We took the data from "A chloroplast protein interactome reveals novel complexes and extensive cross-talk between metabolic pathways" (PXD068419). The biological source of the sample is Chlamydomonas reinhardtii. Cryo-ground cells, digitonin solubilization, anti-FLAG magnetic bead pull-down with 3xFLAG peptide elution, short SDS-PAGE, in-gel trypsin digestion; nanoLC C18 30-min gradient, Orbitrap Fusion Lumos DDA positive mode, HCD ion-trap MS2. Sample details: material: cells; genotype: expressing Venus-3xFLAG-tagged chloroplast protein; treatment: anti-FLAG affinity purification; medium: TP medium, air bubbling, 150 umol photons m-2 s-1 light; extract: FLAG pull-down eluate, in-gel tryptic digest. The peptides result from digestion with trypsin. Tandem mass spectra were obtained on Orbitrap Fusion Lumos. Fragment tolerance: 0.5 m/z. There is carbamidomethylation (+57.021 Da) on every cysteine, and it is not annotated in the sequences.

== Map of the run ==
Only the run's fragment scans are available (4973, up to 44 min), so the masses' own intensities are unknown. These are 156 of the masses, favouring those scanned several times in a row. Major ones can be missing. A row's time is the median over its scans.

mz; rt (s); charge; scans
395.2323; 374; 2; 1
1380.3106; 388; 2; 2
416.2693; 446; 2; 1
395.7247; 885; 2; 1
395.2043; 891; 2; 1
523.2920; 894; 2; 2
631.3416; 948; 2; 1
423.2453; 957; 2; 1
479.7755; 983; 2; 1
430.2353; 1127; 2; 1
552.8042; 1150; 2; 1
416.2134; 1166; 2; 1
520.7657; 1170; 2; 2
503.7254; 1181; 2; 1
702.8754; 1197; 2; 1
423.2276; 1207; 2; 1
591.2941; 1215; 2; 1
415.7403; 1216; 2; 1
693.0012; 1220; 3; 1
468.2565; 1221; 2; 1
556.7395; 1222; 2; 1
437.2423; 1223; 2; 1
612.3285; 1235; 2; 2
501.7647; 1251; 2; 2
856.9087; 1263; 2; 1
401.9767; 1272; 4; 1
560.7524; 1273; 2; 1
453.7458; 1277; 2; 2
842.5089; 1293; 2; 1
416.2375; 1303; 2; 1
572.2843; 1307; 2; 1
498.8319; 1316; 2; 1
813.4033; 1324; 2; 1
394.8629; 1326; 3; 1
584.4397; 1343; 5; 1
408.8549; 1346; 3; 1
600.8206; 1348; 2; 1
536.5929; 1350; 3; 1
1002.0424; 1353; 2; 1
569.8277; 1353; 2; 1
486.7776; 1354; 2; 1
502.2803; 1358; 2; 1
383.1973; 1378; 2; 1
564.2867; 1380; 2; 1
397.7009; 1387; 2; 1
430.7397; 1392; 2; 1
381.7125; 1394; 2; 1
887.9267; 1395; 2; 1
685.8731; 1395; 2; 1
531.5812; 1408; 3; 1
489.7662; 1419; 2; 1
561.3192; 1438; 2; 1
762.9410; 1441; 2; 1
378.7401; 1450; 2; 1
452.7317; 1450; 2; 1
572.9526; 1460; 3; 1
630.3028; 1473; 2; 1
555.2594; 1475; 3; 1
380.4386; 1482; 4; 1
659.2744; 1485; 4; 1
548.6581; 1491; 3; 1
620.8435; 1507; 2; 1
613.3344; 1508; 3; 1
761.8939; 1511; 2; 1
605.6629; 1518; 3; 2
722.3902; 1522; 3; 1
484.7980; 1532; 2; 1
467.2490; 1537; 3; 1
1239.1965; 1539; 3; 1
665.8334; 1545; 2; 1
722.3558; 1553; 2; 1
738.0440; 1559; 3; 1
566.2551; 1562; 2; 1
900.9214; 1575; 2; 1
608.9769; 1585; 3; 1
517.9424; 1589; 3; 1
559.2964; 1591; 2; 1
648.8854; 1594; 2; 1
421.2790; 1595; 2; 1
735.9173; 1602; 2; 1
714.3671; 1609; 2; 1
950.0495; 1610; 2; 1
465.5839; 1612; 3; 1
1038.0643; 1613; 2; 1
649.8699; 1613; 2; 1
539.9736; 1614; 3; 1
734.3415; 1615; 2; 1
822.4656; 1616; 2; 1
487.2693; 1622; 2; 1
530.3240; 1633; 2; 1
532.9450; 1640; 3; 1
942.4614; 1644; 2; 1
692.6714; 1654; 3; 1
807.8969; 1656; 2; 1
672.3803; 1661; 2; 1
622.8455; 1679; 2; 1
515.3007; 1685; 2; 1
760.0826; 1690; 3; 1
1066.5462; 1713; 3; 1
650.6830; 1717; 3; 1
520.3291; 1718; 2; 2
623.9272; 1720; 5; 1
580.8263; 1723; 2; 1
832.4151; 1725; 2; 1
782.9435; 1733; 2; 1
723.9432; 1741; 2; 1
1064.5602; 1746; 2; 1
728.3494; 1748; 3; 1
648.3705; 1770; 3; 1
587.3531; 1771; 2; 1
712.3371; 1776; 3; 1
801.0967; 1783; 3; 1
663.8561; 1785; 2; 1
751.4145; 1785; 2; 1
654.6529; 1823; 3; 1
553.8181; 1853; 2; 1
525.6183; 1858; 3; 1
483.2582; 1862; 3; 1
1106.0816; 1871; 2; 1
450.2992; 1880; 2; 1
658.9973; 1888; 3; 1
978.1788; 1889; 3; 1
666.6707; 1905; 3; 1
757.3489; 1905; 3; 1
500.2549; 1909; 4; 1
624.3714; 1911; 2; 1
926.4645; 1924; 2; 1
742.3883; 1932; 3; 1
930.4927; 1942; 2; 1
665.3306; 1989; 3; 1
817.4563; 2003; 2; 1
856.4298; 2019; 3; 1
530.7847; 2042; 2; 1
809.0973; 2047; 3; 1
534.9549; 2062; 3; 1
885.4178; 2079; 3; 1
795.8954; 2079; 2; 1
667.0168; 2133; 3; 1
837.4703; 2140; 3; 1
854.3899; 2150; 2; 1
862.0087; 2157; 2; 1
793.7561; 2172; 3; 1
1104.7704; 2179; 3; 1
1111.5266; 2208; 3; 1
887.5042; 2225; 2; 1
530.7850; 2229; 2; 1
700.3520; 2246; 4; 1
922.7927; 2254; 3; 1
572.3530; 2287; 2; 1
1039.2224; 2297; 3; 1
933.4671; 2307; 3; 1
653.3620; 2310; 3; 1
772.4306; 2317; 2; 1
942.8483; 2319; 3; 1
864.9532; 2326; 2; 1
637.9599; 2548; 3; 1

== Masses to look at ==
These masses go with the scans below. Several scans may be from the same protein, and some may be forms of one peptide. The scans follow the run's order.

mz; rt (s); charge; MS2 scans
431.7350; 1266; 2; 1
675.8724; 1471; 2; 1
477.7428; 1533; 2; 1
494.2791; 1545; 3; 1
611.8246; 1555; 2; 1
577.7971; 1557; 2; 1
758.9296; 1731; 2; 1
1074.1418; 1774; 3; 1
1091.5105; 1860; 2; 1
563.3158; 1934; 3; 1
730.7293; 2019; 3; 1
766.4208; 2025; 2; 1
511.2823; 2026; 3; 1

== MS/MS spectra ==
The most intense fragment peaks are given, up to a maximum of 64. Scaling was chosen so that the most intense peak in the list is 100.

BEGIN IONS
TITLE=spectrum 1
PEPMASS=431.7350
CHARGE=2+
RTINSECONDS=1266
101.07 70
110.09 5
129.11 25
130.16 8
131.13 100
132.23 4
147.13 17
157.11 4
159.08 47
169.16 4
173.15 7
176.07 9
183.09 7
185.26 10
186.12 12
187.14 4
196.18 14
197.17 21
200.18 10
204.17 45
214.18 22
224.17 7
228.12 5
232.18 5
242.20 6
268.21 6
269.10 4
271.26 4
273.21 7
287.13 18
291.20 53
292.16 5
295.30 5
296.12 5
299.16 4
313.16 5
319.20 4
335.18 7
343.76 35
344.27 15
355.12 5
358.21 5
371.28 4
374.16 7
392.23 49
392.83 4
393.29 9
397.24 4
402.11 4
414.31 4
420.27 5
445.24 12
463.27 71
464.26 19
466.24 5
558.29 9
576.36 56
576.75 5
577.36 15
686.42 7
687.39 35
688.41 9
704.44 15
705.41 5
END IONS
Best match: SAQIATSGK
Conf.: near certain
Not ruled out: n/a
Protein: Uncharacterized protein (CHLRE_02g143367v5, A0A2K3E4J9)
Ions assigned: 129.11 y1-H2O, 131.13 a2, 147.13 y1, 159.08 b2, 186.12 y2-H2O, 204.17 y2, 232.18 y5(2+), 273.21 y3-H2O, 287.13 b3, 291.20 y3, 374.16 y4-H2O, 392.23 y4, 445.24 y5-H2O, 463.27 y5, 464.26 y5+i, 558.29 y6-H2O, 576.36 y6, 686.42 y7-H2O, 687.39 y7-NH3, 688.41 y7-NH3+i, 704.44 y7, 705.41 y7+i

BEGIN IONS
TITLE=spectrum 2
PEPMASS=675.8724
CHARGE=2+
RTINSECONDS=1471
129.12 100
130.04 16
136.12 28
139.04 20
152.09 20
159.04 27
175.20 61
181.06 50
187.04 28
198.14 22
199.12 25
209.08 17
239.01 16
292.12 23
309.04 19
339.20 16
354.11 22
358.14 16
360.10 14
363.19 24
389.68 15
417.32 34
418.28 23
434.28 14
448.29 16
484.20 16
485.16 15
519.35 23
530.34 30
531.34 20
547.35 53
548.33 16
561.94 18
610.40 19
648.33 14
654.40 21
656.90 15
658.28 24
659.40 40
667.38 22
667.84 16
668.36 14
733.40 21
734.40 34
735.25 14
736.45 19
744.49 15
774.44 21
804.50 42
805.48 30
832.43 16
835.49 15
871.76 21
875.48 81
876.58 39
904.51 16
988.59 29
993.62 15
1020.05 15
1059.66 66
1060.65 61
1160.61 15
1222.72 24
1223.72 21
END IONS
Best match: KYAIAAADSTALR
Conf.: near certain
Not ruled out: n/a
Protein: superoxide dismutase (MSD3, A8J3M8)
Ions assigned: 136.12 imm. Y, 175.20 y1, 292.12 b2, 363.19 b3, 448.29 a4, 519.35 a5, 530.34 b5-NH3 or y11(2+), 547.35 y5 or b5, 733.40 y7, 804.50 y8, 875.48 y9, 876.58 y9+i, 988.59 y10, 1059.66 y11, 1222.72 y12, 1223.72 y12+i

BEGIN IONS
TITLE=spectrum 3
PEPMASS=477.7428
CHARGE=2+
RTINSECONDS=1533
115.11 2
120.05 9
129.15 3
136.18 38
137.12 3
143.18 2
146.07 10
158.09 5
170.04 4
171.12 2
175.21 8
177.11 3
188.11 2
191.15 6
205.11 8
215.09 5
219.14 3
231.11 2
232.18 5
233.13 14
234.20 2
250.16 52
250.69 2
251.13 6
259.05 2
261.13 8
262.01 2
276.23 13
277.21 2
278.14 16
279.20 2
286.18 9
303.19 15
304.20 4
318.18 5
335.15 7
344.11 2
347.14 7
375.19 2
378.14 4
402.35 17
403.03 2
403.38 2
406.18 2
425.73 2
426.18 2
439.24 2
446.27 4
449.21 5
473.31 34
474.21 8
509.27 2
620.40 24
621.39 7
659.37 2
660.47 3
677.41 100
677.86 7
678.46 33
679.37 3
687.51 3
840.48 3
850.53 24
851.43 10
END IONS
Best match: NYGFAVAGR
Conf.: near certain
Not ruled out: n/a
Protein: superoxide dismutase (MSD3, A8J3M8)
Ions assigned: 120.05 imm. F, 136.18 imm. Y, 158.09 y1-NH3, 175.21 y1, 232.18 y2, 250.16 a2, 261.13 b2-NH3, 278.14 b2, 286.18 y3-NH3, 303.19 y3, 318.18 b3-NH3, 335.15 b3, 402.35 y4, 473.31 y5, 474.21 y5+i, 620.40 y6, 621.39 y6+i, 659.37 y7-H2O, 660.47 y7-NH3, 677.41 y7, 840.48 y8

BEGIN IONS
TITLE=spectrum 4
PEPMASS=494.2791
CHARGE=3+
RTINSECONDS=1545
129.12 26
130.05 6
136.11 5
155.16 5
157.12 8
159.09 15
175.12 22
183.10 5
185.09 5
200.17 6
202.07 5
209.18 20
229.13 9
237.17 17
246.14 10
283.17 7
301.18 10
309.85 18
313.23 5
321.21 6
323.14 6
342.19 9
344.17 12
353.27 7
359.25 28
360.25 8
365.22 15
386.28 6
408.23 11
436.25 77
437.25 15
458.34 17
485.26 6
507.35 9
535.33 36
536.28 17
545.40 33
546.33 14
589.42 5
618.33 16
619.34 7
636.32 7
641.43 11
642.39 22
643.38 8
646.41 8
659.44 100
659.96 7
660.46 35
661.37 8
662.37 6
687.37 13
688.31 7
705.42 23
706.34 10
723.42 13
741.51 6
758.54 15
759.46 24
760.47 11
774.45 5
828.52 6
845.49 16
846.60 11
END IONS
Best match: HVGAAVTSVNSVLAR
Conf.: near certain
Not ruled out: n/a
Protein: superoxide dismutase (MSD3, A8J3M8)
Ions assigned: 157.12 y1-H2O, 175.12 y1, 183.10 b4(2+), 209.18 a2, 229.13 y2-NH3, 237.17 b2, 246.14 y2, 309.85 b7-H2O(2+), 342.19 y3-NH3, 353.27 b8-H2O(2+), 359.25 y3, 360.25 y3+i, 365.22 b4, 408.23 a5, 436.25 b5, 437.25 b5+i, 458.34 y4, 507.35 a6, 535.33 b6, 536.28 b6+i, 545.40 y5, 546.33 y5+i, 618.33 b13(2+) or b7-H2O, 636.32 b7, 641.43 y6-H2O, 642.39 y6-NH3, 643.38 y6-NH3+i, 659.44 y6, 705.42 b8-H2O, 706.34 b8-H2O+i, 723.42 b8, 758.54 y7, 828.52 y8-NH3, 845.49 y8, 846.60 y8+i

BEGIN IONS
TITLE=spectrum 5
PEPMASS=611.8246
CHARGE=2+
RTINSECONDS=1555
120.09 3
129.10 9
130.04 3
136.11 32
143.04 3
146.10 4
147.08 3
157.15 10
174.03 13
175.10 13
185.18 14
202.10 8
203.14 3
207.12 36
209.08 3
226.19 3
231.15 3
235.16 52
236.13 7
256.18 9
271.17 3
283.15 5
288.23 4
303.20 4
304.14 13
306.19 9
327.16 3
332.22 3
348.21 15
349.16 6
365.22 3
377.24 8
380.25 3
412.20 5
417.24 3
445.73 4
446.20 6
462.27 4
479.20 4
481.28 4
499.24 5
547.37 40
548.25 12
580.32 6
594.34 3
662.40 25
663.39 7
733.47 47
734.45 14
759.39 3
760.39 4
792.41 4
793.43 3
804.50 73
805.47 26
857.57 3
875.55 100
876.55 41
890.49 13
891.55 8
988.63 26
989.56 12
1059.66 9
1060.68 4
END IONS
Compared with scan 2, this peptide measures about 128.10 Da lighter. Shared peaks include that scan's y7, y8, y9, y10 and y11. Shifted by that mass: that scan's b3 to 235.16 (b2 here).
Best match: YAIAAADSTALR
Conf.: near certain
Not ruled out: n/a
Protein: superoxide dismutase (MSD3, A8J3M8)
Ions assigned: 157.15 y1-H2O, 207.12 a2, 235.16 b2, 271.17 y2-NH3, 288.23 y2, 348.21 b3, 462.27 a5, 547.37 y5, 548.25 y5+i, 662.40 y6, 663.39 y6+i, 733.47 y7, 734.45 y7+i, 804.50 y8, 805.47 y8+i, 857.57 y9-H2O, 875.55 y9, 876.55 y9+i, 988.63 y10, 989.56 y10+i, 1059.66 y11, 1060.68 y11+i

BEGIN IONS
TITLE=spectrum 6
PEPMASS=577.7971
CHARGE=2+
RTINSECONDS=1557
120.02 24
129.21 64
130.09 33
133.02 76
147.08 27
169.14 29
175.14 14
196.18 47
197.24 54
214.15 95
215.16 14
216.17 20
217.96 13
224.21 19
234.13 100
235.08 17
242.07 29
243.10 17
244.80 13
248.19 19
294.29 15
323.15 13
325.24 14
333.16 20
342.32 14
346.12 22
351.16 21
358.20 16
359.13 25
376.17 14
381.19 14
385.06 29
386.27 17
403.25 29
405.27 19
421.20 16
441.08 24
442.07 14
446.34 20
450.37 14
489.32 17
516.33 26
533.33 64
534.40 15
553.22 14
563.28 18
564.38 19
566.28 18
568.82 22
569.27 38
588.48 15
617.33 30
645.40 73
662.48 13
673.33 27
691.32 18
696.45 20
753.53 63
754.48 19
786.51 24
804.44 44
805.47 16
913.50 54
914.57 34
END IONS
Best match: QICGYSLVSK
Conf.: near certain
Not ruled out: n/a
Protein: Uncharacterized protein (CHLRE_02g143367v5, A0A2K3E4J9)
Ions assigned: 147.08 y1, 214.15 a2, 216.17 y2-H2O, 224.21 b2-H2O, 234.13 y2, 242.07 b2, 333.16 y3, 385.06 b3-NH3, 446.34 y4, 516.33 y5-NH3, 533.33 y5, 534.40 y5+i, 569.27 precursor-H2O(2+), 691.32 b6-H2O, 696.45 y6, 753.53 y7, 754.48 y7+i, 913.50 y8, 914.57 y8+i

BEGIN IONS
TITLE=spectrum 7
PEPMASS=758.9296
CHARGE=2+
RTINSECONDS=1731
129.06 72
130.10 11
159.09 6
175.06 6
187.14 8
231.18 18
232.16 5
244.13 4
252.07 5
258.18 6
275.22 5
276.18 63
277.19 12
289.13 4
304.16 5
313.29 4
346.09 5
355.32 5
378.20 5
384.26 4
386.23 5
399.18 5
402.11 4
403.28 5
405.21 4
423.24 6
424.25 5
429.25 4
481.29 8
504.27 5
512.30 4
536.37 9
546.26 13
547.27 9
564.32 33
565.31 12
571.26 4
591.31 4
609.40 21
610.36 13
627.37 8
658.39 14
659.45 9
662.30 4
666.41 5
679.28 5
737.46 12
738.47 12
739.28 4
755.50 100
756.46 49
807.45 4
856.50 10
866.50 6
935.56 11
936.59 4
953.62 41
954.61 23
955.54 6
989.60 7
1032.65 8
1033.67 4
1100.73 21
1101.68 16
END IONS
Best match: (ac)-VFKFPTPPGTQKK
Conf.: near certain
Not ruled out: n/a
Protein: Chlorophyll a-b binding protein CP29 (Lhcb4, Q93WD2)
Ions assigned: 129.06 y1-H2O, 258.18 y2-NH3, 275.22 y2, 289.13 b2, 386.23 y3-NH3, 399.18 b3-H2O, 403.28 y3, 504.27 y4, 536.37 a4, 546.26 b4-H2O, 564.32 b4, 565.31 b4+i, 658.39 y6, 737.46 y7-H2O, 755.50 y7, 756.46 y7+i, 856.50 y8, 935.56 y9-H2O, 953.62 y9, 954.61 y9+i, 1100.73 y10, 1101.68 y10+i

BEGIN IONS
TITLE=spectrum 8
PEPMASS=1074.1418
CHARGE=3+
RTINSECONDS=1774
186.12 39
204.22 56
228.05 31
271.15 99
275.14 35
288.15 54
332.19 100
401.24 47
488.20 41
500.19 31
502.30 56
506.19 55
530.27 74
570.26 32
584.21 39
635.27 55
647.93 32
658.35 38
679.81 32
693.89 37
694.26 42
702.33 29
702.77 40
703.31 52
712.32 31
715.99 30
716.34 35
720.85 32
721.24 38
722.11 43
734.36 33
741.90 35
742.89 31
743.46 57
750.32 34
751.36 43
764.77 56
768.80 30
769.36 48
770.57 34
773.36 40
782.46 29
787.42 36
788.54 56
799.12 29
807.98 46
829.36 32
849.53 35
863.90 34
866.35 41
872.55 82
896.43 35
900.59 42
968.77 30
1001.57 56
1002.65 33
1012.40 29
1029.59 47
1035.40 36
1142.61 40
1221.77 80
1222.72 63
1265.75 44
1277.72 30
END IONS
Best match: unassigned

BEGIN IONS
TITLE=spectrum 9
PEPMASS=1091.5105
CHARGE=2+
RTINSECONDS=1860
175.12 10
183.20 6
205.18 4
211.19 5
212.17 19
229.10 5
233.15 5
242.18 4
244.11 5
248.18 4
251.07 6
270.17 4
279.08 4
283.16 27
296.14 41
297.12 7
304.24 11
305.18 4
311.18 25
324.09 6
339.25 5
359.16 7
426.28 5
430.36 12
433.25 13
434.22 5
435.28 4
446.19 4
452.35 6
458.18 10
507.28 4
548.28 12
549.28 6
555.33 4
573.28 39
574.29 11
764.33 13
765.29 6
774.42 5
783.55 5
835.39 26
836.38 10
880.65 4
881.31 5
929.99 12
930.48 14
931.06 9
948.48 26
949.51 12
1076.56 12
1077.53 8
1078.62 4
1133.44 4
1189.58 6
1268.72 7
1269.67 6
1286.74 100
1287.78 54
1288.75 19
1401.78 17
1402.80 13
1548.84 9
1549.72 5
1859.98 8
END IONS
Best match: CYPGGVFDPLKLASEDEER
Conf.: near certain
Not ruled out: n/a
Protein: Chlorophyll a-b binding protein CP29 (Lhcb4, Q93WD2)
Ions assigned: 175.12 y1, 296.14 a2, 304.24 y2, 324.09 b2, 433.25 y3, 434.22 y3+i, 507.28 a5, 548.28 y4, 764.33 y6, 765.29 y6+i, 835.39 y7, 836.38 y7+i, 929.99 y17(2+), 948.48 y8, 949.51 y8+i, 1076.56 y9, 1077.53 y9+i, 1189.58 y10, 1268.72 y11-H2O, 1286.74 y11, 1287.78 y11+i, 1401.78 y12, 1402.80 y12+i, 1548.84 y13, 1549.72 y13+i

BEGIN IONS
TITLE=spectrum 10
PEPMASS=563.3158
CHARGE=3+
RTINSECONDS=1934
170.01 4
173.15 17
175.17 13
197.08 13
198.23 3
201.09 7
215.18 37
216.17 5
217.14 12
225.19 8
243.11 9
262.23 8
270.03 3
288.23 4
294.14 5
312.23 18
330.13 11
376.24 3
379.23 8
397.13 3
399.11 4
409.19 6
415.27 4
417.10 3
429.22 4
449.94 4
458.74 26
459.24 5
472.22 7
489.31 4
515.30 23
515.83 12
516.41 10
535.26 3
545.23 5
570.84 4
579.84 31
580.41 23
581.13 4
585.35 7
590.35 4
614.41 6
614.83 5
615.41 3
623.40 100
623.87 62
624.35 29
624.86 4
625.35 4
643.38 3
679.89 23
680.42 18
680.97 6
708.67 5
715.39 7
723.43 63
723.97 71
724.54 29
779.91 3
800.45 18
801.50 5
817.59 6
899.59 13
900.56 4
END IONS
Best match: ELSLSEIVSQIGTRR
Conf.: near certain
Not ruled out: n/a
Protein: superoxide dismutase (MSD3, A8J3M8)
Ions assigned: 175.17 y1, 215.18 a2, 225.19 b2-H2O, 243.11 b2, 312.23 b3-H2O, 330.13 b3, 409.19 y7(2+), 458.74 y8(2+), 472.22 y4-NH3, 489.31 y4, 515.30 y9(2+), 579.84 y10(2+), 585.35 y5-NH3, 623.40 y11(2+), 723.43 y13(2+), 779.91 y14(2+), 800.45 y7-NH3, 801.50 y7-NH3+i, 817.59 y7

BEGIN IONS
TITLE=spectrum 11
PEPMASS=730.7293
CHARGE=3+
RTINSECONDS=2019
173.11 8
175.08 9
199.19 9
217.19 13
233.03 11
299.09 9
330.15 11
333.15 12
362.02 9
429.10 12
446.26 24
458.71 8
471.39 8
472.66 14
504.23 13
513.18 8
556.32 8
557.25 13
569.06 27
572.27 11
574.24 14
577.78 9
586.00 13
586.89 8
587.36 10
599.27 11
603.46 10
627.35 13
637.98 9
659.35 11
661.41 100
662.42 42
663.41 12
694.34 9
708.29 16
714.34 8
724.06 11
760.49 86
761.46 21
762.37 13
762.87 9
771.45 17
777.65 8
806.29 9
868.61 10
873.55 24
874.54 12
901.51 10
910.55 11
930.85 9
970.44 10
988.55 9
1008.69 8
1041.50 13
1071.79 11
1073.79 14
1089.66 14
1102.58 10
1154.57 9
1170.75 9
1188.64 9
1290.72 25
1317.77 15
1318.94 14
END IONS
Best match: YPELRELSLSEIVSQIGTR
Conf.: near certain
Not ruled out: n/a
Protein: superoxide dismutase (MSD3, A8J3M8)
Ions assigned: 175.08 y1, 330.15 b5(2+), 333.15 y3, 446.26 y4, 556.32 y5-H2O, 574.24 y5, 586.00 b10-H2O(2+), 659.35 b5 or b11(2+), 661.41 y6, 662.42 y6+i, 760.49 y7, 761.46 y7+i, 771.45 b6-NH3, 873.55 y8, 874.54 y8+i, 901.51 b7, 970.44 b8-H2O, 988.55 b8, 1008.69 b18(2+), 1089.66 y10, 1188.64 b10, 1317.77 b11, 1318.94 b11+i

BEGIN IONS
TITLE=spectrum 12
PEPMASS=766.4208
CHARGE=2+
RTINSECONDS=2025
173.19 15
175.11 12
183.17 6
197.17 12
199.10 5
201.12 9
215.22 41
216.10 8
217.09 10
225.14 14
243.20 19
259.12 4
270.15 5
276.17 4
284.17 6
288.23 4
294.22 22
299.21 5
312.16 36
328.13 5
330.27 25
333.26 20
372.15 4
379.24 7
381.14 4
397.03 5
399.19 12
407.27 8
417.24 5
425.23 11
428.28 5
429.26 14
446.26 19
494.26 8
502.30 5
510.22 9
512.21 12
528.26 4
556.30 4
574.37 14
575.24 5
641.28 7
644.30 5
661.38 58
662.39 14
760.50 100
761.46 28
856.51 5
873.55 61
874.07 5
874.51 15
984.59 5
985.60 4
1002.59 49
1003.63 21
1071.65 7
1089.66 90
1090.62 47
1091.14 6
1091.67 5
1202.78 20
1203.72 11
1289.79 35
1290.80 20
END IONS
Compared with scan 10, this peptide measures about 156.10 Da lighter. The peaks in common include that scan's b2, b3 and y1. Moved by the same mass: scan 10's y4 to 333.26 (y3 here), y7 to 661.38 (y6 here).
Best match: ELSLSEIVSQIGTR
Conf.: near certain
Not ruled out: n/a
Protein: superoxide dismutase (MSD3, A8J3M8)
Ions assigned: 175.11 y1, 215.22 a2, 225.14 b2-H2O, 243.20 b2, 259.12 y2-NH3, 276.17 y2, 312.16 b3-H2O, 330.27 b3, 333.26 y3, 425.23 b4-H2O, 429.26 y4-NH3, 446.26 y4, 512.21 b5-H2O, 556.30 y5-H2O, 574.37 y5, 575.24 y5+i, 641.28 b6-H2O, 661.38 y6, 662.39 y6+i, 760.50 y7, 761.46 y7+i, 856.51 y8-NH3, 873.55 y8, 984.59 y9-H2O, 1002.59 y9, 1003.63 y9+i, 1071.65 y10-H2O, 1089.66 y10, 1090.62 y10+i, 1202.78 y11, 1203.72 y11+i, 1289.79 y12, 1290.80 y12+i

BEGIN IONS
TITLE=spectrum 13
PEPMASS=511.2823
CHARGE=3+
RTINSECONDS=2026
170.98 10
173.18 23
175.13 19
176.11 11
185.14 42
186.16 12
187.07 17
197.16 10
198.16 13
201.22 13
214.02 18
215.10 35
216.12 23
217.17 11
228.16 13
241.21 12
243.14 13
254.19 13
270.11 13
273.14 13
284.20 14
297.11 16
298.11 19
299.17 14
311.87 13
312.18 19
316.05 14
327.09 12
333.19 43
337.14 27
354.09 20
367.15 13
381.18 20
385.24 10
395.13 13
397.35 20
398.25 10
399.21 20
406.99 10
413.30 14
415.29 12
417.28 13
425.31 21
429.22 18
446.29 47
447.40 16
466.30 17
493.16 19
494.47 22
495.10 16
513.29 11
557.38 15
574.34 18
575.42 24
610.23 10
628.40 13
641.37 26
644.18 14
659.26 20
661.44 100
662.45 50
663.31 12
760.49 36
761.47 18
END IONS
Same neutral mass as scan 12, at another charge and at about the same time. Recurring here: scan 12's b2, y1, y3, y4, y5, y6 and y7.
Best match: ELSLSEIVSQIGTR
Conf.: near certain
Not ruled out: n/a
Protein: superoxide dismutase (MSD3, A8J3M8)
Ions assigned: 175.13 y1, 215.10 a2, 243.14 b2, 312.18 b3-H2O, 333.19 y3, 446.29 y4, 447.40 y4+i, 574.34 y5, 641.37 b6-H2O, 659.26 b6, 661.44 y6, 662.45 y6+i, 760.49 y7, 761.47 y7+i

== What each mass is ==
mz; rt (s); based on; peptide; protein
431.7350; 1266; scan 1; SAQIATSGK; Uncharacterized protein (A0A2K3E4J9)
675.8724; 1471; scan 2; KYAIAAADSTALR; MSD3
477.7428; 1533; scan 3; NYGFAVAGR; MSD3
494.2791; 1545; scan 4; HVGAAVTSVNSVLAR; MSD3
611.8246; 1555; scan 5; YAIAAADSTALR; MSD3
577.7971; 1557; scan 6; QICGYSLVSK; Uncharacterized protein (A0A2K3E4J9)
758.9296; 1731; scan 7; (ac)-VFKFPTPPGTQKK; Lhcb4
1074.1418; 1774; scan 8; unknown; -
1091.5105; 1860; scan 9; CYPGGVFDPLKLASEDEER; Lhcb4
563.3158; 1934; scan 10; ELSLSEIVSQIGTRR; MSD3
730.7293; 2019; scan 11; YPELRELSLSEIVSQIGTR; MSD3
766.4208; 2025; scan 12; ELSLSEIVSQIGTR; MSD3
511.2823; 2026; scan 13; ELSLSEIVSQIGTR; MSD3

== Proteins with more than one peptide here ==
- Scans 1 and 6: 2 peptides of Uncharacterized protein (CHLRE_02g143367v5, A0A2K3E4J9). These scans cover residues 6-14 and 112-121 of its 230 residues.
- Scans 2, 3, 4, 5, 10, 11, 12 and 13: 7 peptides of superoxide dismutase (MSD3, A8J3M8). These scans cover residues 73-107, 111-123 and 273-281 of its 287 residues.
- Scans 7 and 9: 2 peptides of Chlorophyll a-b binding protein CP29 (Lhcb4, Q93WD2). These scans cover residues 2-14 and 212-230 of its 280 residues.